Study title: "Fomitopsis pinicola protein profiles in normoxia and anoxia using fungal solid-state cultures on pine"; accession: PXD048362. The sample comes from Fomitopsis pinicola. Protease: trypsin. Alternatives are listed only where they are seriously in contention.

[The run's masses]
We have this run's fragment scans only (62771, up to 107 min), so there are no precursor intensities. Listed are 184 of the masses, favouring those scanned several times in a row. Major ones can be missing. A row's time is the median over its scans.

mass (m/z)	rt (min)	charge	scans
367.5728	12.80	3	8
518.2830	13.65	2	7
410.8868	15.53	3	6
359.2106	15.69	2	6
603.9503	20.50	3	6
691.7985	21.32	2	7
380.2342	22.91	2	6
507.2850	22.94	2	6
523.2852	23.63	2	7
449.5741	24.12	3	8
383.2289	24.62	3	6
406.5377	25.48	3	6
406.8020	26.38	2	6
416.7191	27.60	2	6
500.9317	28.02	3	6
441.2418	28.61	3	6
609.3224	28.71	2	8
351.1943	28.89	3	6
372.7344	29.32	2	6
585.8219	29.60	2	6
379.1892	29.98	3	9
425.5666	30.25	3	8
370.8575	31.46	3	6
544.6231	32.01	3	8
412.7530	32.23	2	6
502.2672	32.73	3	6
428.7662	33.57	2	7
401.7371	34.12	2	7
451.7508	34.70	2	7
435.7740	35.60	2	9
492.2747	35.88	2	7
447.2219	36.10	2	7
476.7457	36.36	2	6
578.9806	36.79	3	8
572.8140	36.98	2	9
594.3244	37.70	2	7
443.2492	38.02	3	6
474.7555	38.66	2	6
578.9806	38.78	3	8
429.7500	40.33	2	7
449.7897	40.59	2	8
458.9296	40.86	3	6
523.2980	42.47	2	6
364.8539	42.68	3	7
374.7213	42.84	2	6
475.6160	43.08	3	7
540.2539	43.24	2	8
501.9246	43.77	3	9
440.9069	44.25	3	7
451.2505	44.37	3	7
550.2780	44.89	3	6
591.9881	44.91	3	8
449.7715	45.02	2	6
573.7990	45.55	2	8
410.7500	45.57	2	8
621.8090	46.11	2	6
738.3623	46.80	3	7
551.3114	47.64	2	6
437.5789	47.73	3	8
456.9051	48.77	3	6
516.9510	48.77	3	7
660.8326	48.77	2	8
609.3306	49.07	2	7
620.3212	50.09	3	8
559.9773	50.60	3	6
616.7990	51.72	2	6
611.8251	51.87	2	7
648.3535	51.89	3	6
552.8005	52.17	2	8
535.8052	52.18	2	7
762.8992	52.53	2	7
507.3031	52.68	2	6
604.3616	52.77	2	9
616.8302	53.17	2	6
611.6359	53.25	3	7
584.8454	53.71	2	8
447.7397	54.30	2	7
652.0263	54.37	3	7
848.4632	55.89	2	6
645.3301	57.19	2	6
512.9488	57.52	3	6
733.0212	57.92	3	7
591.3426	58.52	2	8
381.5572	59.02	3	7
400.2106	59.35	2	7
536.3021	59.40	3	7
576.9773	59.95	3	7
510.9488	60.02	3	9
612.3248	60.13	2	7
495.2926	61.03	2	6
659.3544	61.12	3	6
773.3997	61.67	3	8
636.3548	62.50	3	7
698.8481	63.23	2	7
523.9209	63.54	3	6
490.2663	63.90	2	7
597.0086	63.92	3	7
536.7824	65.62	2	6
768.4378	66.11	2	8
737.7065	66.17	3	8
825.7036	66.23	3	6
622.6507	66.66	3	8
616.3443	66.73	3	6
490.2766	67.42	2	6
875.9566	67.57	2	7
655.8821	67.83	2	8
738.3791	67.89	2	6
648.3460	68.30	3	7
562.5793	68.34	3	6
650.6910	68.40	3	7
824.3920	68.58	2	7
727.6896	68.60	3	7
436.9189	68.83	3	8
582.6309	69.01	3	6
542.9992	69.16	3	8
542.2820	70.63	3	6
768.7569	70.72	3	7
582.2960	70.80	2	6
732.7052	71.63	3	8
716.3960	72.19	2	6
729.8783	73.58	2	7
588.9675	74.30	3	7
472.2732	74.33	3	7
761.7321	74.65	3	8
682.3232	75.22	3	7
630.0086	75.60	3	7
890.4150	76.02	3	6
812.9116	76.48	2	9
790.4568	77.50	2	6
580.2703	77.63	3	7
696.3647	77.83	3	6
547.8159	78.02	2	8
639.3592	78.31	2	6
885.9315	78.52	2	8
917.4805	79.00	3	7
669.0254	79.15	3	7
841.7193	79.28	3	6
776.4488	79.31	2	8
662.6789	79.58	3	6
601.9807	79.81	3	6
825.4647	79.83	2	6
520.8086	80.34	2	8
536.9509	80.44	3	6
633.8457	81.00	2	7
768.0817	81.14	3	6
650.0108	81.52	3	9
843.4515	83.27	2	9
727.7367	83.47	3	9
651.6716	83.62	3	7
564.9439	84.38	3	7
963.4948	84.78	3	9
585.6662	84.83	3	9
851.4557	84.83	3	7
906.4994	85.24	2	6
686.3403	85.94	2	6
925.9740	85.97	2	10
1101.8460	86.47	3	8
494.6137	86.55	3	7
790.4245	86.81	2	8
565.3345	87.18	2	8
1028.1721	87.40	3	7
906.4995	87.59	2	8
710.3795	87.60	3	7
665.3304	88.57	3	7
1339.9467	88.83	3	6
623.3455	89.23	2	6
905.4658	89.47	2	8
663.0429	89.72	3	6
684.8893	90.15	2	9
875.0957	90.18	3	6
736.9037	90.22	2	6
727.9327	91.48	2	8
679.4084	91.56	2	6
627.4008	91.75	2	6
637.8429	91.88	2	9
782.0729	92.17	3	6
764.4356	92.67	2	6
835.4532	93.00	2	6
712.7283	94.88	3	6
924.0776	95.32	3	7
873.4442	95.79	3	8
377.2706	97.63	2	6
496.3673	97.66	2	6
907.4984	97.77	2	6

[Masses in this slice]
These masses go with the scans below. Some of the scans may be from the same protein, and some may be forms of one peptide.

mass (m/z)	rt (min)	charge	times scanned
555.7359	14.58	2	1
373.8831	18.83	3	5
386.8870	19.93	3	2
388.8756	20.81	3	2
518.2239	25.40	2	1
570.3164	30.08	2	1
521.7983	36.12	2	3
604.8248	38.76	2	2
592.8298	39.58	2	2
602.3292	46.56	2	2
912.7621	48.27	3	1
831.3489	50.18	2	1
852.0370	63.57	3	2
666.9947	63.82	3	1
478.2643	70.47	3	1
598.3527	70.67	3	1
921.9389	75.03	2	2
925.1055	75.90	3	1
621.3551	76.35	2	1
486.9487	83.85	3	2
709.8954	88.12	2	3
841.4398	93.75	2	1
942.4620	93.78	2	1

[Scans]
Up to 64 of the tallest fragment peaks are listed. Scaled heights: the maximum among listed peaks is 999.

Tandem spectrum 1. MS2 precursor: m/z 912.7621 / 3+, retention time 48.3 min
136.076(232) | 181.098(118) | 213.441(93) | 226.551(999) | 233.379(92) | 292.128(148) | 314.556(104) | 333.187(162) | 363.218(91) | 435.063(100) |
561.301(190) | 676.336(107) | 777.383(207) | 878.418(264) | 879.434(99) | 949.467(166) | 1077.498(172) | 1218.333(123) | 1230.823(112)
Candidate: YQTITDHINAGDQTTQATTDLDASR - 0.90
Protein: PLD phosphodiesterase domain-containing protein (FOMPIDRAFT_1168476, S8DQF5, Fomitopsis schrenkii)
Assigned peaks:
imm. Y	136.08
b2	292.13
y3	333.19
y5	561.30
y6	676.34
y7	777.38
y8	878.42
y9	949.47
y10	1077.50

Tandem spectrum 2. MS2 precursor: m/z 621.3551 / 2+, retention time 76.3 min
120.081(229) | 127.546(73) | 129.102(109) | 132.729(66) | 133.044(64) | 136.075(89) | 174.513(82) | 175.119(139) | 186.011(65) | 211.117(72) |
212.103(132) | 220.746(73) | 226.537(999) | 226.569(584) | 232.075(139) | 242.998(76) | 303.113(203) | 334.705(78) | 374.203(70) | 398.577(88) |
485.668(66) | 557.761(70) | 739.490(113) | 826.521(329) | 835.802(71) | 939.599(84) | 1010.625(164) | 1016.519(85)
Candidate: AC[Carbamidomethyl]ALSGLAPLLR - 0.90
Protein: non-specific serine/threonine protein kinase (DAEQUDRAFT_710280, A0A165QFU1, Daedalea quercina)
Assigned peaks:
imm. C(cam)	133.04
y1	175.12
b2	232.08
b3	303.11
y7	739.49
y8	826.52
y9	939.60

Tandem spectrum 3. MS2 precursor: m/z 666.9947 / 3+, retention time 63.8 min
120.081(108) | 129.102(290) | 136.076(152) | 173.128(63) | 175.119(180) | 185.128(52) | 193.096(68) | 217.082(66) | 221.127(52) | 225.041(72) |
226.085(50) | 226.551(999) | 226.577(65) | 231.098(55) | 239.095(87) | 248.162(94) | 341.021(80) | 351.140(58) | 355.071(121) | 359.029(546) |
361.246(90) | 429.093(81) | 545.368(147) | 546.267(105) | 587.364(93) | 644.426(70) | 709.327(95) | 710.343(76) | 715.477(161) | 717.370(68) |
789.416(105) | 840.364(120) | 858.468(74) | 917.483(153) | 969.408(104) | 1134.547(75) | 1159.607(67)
Candidate: RFAVLSDQLEMYQQDR - 0.99
Protein: Glycoside hydrolase family 5 domain-containing protein (FOMPIDRAFT_139258, S8ECE4, Fomitopsis schrenkii)
Assigned peaks:
imm. F	120.08
imm. Y	136.08
y1	175.12
y4	546.27
b5	587.36
y5	709.33
b7	789.42
y6	840.36
b8	917.48
y7	969.41
b10	1159.61

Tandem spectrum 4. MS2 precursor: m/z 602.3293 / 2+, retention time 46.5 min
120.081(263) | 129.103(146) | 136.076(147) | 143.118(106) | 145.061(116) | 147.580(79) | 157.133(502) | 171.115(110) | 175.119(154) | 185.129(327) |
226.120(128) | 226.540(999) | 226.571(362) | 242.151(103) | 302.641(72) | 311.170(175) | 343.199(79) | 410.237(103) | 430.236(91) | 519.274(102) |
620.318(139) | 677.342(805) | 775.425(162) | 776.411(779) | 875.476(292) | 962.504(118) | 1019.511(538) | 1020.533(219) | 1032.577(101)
Candidate: ALGSVVGTAC[Carbamidomethyl]LR - 0.99
Protein: Uncharacterized protein (FOMPIDRAFT_1035210, S8EH28, Fomitopsis schrenkii)
Assigned peaks:
int LG-CO	143.12
int GS	145.06
a2	157.13
int LG	171.12
y1	175.12
b2	185.13
b3	242.15
b4-H2O	311.17
int GSVV	343.20
b5-H2O	410.24
y4	519.27
y5	620.32
y6	677.34
y7	776.41
y8	875.48
y9	962.50

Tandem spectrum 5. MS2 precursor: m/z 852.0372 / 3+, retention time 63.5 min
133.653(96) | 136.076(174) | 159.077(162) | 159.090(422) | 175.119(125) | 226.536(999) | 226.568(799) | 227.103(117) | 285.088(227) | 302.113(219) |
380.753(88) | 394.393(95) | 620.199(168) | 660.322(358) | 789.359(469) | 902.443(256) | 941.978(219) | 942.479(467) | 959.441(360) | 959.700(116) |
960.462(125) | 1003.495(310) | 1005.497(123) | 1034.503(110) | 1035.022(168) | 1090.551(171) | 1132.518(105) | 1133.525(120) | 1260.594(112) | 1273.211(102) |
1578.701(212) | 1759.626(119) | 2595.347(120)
Candidate: WDYGDPELGTC[Carbamidomethyl]QETIEGGSHFR - 0.90
Protein: Uncharacterized protein (FOMPIDRAFT_1021461, S8ELL8, Fomitopsis schrenkii)
Assigned peaks:
imm. Y	136.08
imm. W	159.09
y1	175.12
b2	302.11
y6	660.32
y7	789.36
y8	902.44
y17++	959.44
y9	1003.50
y11	1260.59
y14	1578.70

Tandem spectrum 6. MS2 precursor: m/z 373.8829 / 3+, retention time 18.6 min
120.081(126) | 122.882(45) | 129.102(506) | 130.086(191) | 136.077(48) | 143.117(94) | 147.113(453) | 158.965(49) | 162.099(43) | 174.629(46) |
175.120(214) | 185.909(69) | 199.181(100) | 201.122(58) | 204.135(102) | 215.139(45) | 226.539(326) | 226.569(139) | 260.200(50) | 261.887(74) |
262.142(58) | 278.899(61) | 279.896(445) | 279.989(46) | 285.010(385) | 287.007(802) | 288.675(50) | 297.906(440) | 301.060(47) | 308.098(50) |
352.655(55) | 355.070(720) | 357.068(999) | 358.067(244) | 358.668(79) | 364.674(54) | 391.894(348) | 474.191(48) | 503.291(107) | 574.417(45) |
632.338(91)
Candidate: no peptide assigned

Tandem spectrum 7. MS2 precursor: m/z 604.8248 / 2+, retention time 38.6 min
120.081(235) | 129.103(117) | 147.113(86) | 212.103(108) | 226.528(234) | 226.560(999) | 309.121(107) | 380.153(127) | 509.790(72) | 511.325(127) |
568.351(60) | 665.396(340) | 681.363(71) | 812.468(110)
Candidate: NPNAFPGPPVAK - 0.99
Protein: Uncharacterized protein (FOMPIDRAFT_1035210, S8EH28, Fomitopsis schrenkii)
Assigned peaks:
imm. F	120.08
y1-H2O	129.10
y1	147.11
b2	212.10
b3-NH3	309.12
b4-NH3	380.15
y5	511.33
y6	568.35
y7	665.40
y8	812.47

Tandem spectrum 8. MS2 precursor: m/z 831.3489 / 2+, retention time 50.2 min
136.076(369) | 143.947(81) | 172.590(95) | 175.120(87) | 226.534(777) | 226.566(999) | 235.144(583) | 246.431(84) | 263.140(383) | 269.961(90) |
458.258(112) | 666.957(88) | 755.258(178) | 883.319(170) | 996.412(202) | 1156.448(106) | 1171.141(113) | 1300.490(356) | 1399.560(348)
Candidate: YVVGSC[Carbamidomethyl]LQC[Carbamidomethyl]EMC[Carbamidomethyl]R - 0.99
Protein: alcohol dehydrogenase (FOMPIDRAFT_1032108, S8FFE8, Fomitopsis schrenkii)
Assigned peaks:
imm. Y	136.08
y1	175.12
a2	235.14
b2	263.14
y5	755.26
y6	883.32
y7	996.41
y8	1156.45
y10	1300.49
y11	1399.56

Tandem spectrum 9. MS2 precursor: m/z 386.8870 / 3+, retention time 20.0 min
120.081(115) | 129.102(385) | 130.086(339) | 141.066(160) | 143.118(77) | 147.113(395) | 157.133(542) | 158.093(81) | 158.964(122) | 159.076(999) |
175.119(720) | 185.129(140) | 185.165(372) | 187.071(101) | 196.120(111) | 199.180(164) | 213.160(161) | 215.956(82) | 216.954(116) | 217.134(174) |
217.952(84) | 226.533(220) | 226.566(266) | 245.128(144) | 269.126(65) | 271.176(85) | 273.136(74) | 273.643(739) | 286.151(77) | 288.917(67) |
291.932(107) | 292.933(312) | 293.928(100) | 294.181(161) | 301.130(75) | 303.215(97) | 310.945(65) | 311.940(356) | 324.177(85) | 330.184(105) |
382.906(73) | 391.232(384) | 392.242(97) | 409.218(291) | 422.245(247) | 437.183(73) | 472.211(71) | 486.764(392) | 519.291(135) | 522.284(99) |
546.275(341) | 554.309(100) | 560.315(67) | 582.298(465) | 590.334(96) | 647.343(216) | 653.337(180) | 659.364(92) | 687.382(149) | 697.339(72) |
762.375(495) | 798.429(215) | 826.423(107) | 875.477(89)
Candidate: VLAIDSGAEKR - 0.99
Protein: alcohol dehydrogenase (FOMPIDRAFT_1032108, S8FFE8, Fomitopsis schrenkii)
Assigned peaks:
y1-NH3	158.09
y1	175.12
a2	185.17
b2	213.16
y2	303.22
y6++	324.18
y5	560.32
y6	647.34
y7	762.38
Another precursor seems to contribute: DAERPAGAPFK, charge 3, m/z 386.87; its peaks: y1 147.11, b2 187.07, y2 294.18, y3 391.23, b4 472.21, y5 519.29, y7 687.38

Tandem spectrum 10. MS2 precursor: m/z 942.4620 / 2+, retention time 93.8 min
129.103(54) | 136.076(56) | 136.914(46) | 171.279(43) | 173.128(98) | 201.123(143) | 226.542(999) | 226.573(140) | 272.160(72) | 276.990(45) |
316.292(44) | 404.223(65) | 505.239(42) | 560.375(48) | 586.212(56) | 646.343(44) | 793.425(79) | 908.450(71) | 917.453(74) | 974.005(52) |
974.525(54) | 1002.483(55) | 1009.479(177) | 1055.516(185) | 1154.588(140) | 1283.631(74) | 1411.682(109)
Candidate: SIASNQEVFDFLESAAR - 0.99
Protein: Aconitate hydratase, mitochondrial (DAEQUDRAFT_681420, A0A165UEE1, Daedalea quercina)
Assigned peaks:
a2	173.13
b2	201.12
b3	272.16
y4	404.22
y6	646.34
y7	793.43
y8	908.45
y9	1055.52
y10	1154.59
y11	1283.63
y12	1411.68

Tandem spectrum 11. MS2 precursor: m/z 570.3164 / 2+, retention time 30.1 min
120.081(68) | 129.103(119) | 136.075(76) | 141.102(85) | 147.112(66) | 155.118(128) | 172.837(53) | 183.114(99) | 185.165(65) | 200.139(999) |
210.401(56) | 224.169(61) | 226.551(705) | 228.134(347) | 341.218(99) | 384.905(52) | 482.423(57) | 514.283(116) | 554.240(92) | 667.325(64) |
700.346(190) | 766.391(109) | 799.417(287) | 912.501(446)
Candidate: NILVGEHMVK - 0.99
Protein: Glycoside hydrolase family 5 domain-containing protein (FOMPIDRAFT_139258, S8ECE4, Fomitopsis schrenkii)
Assigned peaks:
y1-H2O	129.10
y1	147.11
a2	200.14
b2	228.13
b3	341.22
y4	514.28
y6	700.35
y7	799.42
y8	912.50

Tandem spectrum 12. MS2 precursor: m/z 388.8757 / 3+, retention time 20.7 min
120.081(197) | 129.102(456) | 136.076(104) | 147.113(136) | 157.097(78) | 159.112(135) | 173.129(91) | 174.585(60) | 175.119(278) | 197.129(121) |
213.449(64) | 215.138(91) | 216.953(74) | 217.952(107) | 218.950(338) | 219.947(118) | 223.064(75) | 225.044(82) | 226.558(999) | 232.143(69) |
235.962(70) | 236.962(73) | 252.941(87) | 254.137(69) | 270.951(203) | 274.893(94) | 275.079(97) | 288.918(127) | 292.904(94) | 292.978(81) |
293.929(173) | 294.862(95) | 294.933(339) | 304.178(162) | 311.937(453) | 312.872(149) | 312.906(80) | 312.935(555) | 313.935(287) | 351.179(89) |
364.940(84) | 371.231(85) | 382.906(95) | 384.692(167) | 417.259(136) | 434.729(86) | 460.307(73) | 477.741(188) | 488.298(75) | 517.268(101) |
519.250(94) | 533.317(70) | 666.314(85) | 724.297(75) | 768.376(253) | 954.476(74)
Candidate: LPSVGGHEGVGR - 0.90
Protein: alcohol dehydrogenase (FOMPIDRAFT_1032108, S8FFE8, Fomitopsis schrenkii)
Assigned peaks:
y1	175.12
y2	232.14
y11+++	351.18
y8++	384.69
y10++	477.74
y8	768.38
y10	954.48

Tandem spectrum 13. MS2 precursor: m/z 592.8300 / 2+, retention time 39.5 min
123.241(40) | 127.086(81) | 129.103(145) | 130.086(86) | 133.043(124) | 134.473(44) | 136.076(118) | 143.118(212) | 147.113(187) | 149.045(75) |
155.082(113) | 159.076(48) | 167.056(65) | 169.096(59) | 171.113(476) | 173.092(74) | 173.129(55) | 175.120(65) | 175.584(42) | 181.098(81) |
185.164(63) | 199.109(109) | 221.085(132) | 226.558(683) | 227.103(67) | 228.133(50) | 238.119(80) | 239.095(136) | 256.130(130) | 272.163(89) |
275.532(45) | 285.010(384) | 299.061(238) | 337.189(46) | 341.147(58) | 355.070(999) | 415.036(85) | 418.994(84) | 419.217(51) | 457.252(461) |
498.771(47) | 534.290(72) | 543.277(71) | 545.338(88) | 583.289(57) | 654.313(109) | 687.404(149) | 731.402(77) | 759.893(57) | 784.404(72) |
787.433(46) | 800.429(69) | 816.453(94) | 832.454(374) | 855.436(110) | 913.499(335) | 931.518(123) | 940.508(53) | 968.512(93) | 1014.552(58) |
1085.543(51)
Candidate: VATPENIEAIK - 0.99
Protein: Uncharacterized protein (FOMPIDRAFT_1035210, S8EH28, Fomitopsis schrenkii)
Assigned peaks:
y1-H2O	129.10
y1-NH3	130.09
a2	143.12
y1	147.11
b2	171.11
b3	272.16
int PEN	341.15
y8++	457.25
y9-H2O++	498.77
y10-H2O++	534.29
int PENIEA	654.31
y6	687.40
y7	816.45
y8	913.50
y9	1014.55
Another precursor seems to contribute: GPTVTADTVIGR, charge 2, m/z 593.82; its peaks: b2 155.08, y1 175.12, b3 256.13, y5 545.34, y7 731.40, y8 832.45, y9 931.52

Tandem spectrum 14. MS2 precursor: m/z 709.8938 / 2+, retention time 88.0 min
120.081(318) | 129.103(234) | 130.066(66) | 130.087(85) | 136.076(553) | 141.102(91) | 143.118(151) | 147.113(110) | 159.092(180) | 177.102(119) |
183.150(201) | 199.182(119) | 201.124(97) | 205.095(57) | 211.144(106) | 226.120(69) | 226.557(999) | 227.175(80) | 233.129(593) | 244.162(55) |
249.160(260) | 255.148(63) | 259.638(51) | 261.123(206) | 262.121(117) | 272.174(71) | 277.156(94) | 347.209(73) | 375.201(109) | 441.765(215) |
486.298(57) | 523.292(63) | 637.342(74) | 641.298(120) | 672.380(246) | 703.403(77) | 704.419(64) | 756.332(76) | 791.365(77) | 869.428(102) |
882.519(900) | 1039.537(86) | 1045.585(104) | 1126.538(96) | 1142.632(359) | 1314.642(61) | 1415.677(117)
Candidate: LYPYPIWTLPR - 0.99
Protein: Glycoside hydrolase family 5 domain-containing protein (FOMPIDRAFT_139258, S8ECE4, Fomitopsis schrenkii)
Assigned peaks:
imm. Y	136.08
imm. W	159.09
a2	249.16
y2-NH3	255.15
y2	272.17
b2	277.16
y7++	441.77
y4	486.30
y8++	523.29
y5	672.38
y7	882.52
y8	1045.59
y9	1142.63
Another precursor seems to contribute: GFGIIILTTSSGILDHEEAR, charge 3, m/z 710.38; its peaks: b4 375.20, y5 641.30, y6 756.33, y13 1415.68

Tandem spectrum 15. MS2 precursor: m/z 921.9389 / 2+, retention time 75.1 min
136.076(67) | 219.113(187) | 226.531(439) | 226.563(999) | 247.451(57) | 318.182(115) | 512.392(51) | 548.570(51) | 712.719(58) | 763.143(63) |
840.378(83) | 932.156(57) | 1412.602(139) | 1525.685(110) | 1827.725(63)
Candidate: FAVLSDQLEMYQQDR - 0.90
Protein: Glycoside hydrolase family 5 domain-containing protein (FOMPIDRAFT_139258, S8ECE4, Fomitopsis schrenkii)
Assigned peaks:
imm. Y	136.08
b2	219.11
b3	318.18
y6	840.38
y11	1412.60
y12	1525.69

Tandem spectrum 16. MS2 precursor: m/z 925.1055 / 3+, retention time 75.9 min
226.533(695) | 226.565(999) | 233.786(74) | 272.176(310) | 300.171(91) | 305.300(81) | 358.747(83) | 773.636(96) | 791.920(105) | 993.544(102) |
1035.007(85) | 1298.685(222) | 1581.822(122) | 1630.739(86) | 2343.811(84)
Candidate: WIAGYNPM[Oxidation]NEPADPAHSGLVALYDR - 0.60; alternatively other - 0.40
Protein: Glycoside hydrolase family 5 domain-containing protein (FOMPIDRAFT_139258, S8ECE4, Fomitopsis schrenkii), if the peptide is right
Assigned peaks:
a2	272.18
b2	300.17
y9	993.54
y19++	1035.01
y12	1298.69
y15	1581.82

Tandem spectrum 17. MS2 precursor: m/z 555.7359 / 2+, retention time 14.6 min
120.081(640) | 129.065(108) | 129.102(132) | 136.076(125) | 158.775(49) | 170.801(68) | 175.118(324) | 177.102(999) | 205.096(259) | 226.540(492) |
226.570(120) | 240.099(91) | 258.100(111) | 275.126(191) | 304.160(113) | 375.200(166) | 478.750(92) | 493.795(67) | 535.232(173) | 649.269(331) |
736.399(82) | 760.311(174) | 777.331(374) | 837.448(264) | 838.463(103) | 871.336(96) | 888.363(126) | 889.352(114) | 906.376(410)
Candidate: GFEQNC[Carbamidomethyl]AER - 0.99
Protein: alcohol dehydrogenase (FOMPIDRAFT_1032108, S8FFE8, Fomitopsis schrenkii)
Assigned peaks:
imm. F	120.08
y1	175.12
a2	177.10
b2	205.10
y2	304.16
y3	375.20
y4	535.23
y5	649.27
y6-NH3	760.31
y6	777.33
y7-H2O	888.36
y7-NH3	889.35
y7	906.38

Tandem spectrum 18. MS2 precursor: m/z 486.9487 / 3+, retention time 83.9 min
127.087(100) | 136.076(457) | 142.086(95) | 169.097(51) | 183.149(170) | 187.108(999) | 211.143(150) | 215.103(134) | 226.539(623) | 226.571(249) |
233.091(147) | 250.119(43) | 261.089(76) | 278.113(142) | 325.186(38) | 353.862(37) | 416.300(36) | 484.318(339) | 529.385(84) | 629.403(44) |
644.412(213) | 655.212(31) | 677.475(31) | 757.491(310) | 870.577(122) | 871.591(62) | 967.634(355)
Candidate: DVYNPLLDLIRK - 0.99
Protein: Glycoside hydrolase family 5 domain-containing protein (FOMPIDRAFT_139258, S8ECE4, Fomitopsis schrenkii)
Assigned peaks:
imm. Y	136.08
int PL-CO	183.15
a2	187.11
int PL	211.14
b2	215.10
int YN-CO	250.12
int YN	278.11
int NPL	325.19
y3	416.30
y8++	484.32
y4	529.39
y5	644.41
y6	757.49
y7	870.58
y8	967.63

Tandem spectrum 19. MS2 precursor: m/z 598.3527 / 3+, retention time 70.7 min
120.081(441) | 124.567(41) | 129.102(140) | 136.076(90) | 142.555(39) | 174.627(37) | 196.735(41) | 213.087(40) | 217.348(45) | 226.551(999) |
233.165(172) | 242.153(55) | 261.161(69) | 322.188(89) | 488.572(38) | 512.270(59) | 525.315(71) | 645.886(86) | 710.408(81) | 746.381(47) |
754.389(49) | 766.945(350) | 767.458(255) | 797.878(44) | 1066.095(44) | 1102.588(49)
Candidate: FLLETRPGQILPVGPR - 0.90
Protein: Exocyst complex component SEC5 (FOMPIDRAFT_98227, S8DWD5, Fomitopsis schrenkii)
Assigned peaks:
imm. F	120.08
a2	233.17
b2	261.16
y5	525.32
y12++	645.89
y13++	710.41
y14++	766.95

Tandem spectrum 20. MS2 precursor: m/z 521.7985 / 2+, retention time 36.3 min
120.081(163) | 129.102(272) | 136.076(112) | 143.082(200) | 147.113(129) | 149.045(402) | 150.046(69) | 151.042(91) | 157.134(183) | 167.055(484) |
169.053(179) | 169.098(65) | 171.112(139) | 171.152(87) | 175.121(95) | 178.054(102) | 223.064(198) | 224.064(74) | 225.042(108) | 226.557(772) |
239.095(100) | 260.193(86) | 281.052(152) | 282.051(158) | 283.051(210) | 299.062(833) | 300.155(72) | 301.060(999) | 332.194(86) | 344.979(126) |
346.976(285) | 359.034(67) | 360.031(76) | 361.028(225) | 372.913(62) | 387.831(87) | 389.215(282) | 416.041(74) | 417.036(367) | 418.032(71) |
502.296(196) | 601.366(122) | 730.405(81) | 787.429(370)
Candidate: AALGEVIGQGK - 0.99
Protein: Glycoside hydrolase family 5 domain-containing protein (FOMPIDRAFT_139258, S8ECE4, Fomitopsis schrenkii)
Assigned peaks:
y1-H2O	129.10
b2	143.08
y1	147.11
y3	332.19
y4	389.22
y5	502.30
y6	601.37
y7	730.41
y8	787.43

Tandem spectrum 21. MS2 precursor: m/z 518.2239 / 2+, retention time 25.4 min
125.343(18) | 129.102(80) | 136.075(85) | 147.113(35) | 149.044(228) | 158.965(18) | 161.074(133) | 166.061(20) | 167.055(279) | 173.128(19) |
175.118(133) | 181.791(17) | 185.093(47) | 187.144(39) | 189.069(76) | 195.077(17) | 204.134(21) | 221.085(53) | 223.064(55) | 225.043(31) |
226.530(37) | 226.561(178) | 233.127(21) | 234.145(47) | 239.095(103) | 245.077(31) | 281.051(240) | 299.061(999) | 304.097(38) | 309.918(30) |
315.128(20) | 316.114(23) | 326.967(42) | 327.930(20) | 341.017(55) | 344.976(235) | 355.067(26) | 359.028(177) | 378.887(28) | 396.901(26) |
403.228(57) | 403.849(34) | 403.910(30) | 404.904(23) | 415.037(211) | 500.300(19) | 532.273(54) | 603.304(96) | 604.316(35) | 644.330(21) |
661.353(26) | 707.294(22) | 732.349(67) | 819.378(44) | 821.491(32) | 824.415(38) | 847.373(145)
Candidate: GMDEAELDR - 0.99
Protein: Glycoside hydrolase family 5 domain-containing protein (FOMPIDRAFT_139258, S8ECE4, Fomitopsis schrenkii)
Assigned peaks:
a2	161.07
y1	175.12
b2	189.07
b3	304.10
y3	403.23
y4	532.27
y5	603.30
y6	732.35
y7	847.37

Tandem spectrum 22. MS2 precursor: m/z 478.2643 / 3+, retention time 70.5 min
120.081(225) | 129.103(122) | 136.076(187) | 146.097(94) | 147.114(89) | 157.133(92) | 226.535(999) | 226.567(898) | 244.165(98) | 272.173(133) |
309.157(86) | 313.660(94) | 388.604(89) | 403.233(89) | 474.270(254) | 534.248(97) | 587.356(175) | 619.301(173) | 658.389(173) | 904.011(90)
Candidate: QAVYEALALAAQGK - 0.90
Protein: alcohol dehydrogenase (FOMPIDRAFT_1032108, S8FFE8, Fomitopsis schrenkii)
Assigned peaks:
y1-H2O	129.10
imm. Y	136.08
y1	147.11
y4	403.23
y5	474.27
y6	587.36
y7	658.39

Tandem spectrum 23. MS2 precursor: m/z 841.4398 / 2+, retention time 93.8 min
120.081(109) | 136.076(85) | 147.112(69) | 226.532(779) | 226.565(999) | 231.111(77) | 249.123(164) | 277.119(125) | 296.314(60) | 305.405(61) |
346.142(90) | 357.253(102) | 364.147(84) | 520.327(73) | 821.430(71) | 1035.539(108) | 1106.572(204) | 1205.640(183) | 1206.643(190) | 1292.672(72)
Candidate: EFSIVADVVSDYPLK - 0.99
Protein: alcohol dehydrogenase (FOMPIDRAFT_1032108, S8FFE8, Fomitopsis schrenkii)
Assigned peaks:
imm. F	120.08
imm. Y	136.08
y1	147.11
a2	249.12
b2	277.12
b3-H2O	346.14
y3	357.25
b3	364.15
y7	821.43
y9	1035.54
y10	1106.57
y11	1205.64
y11 isotope	1206.64

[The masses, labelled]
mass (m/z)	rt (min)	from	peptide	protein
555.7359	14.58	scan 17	GFEQNC[Carbamidomethyl]AER	alcohol dehydrogenase (S8FFE8)
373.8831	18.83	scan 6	unassigned	-
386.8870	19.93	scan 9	VLAIDSGAEKR	alcohol dehydrogenase (S8FFE8)
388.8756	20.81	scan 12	LPSVGGHEGVGR	alcohol dehydrogenase (S8FFE8)
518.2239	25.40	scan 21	GMDEAELDR	Glycoside hydrolase family 5 domain-containing protein (S8ECE4)
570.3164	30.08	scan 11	NILVGEHMVK	Glycoside hydrolase family 5 domain-containing protein (S8ECE4)
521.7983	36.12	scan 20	AALGEVIGQGK	Glycoside hydrolase family 5 domain-containing protein (S8ECE4)
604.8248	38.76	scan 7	NPNAFPGPPVAK	Uncharacterized protein (S8EH28)
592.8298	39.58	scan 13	VATPENIEAIK	Uncharacterized protein (S8EH28)
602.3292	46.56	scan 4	ALGSVVGTAC[Carbamidomethyl]LR	Uncharacterized protein (S8EH28)
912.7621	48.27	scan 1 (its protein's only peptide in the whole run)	YQTITDHINAGDQTTQATTDLDASR	PLD phosphodiesterase domain-containing protein (S8DQF5) (rests on one peptide)
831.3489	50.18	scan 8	YVVGSC[Carbamidomethyl]LQC[Carbamidomethyl]EMC[Carbamidomethyl]R	alcohol dehydrogenase (S8FFE8)
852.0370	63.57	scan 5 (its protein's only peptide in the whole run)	WDYGDPELGTC[Carbamidomethyl]QETIEGGSHFR	Uncharacterized protein (S8ELL8) (rests on one peptide)
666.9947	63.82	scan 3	RFAVLSDQLEMYQQDR	Glycoside hydrolase family 5 domain-containing protein (S8ECE4)
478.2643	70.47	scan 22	QAVYEALALAAQGK	alcohol dehydrogenase (S8FFE8)
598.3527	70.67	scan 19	FLLETRPGQILPVGPR	Exocyst complex component SEC5 (S8DWD5)
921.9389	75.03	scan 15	FAVLSDQLEMYQQDR	Glycoside hydrolase family 5 domain-containing protein (S8ECE4)
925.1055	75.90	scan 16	WIAGYNPM[Oxidation]NEPADPAHSGLVALYDR (uncertain)	Glycoside hydrolase family 5 domain-containing protein (S8ECE4), if the peptide is right
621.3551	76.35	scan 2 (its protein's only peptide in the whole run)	AC[Carbamidomethyl]ALSGLAPLLR	non-specific serine/threonine protein kinase (A0A165QFU1) (rests on one peptide)
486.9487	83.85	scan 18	DVYNPLLDLIRK	Glycoside hydrolase family 5 domain-containing protein (S8ECE4)
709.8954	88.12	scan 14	LYPYPIWTLPR	Glycoside hydrolase family 5 domain-containing protein (S8ECE4)
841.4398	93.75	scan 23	EFSIVADVVSDYPLK	alcohol dehydrogenase (S8FFE8)
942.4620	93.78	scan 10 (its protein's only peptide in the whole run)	SIASNQEVFDFLESAAR	Aconitate hydratase, mitochondrial (A0A165UEE1) (rests on one peptide)

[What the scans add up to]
- Scans 3, 11, 14, 15, 18, 20 and 21: 7 peptides of Glycoside hydrolase family 5 domain-containing protein (FOMPIDRAFT_139258, S8ECE4, Fomitopsis schrenkii). These scans cover residues 49-59, 319-334, 387-398, 408-418, 426-435 and 443-451 of its 481 residues. Scan 16 may belong here too.
- Scans 4, 7 and 13: 3 peptides of Uncharacterized protein (FOMPIDRAFT_1035210, S8EH28, Fomitopsis schrenkii). These scans cover residues 17-28, 139-149 and 206-217 of its 281 residues.
- Scans 8, 9, 12, 17, 22 and 23: 6 peptides of alcohol dehydrogenase (FOMPIDRAFT_1032108, S8FFE8, Fomitopsis schrenkii). These scans cover residues 18-32, 69-80, 103-115, 117-125, 209-219 and 311-324 of its 357 residues.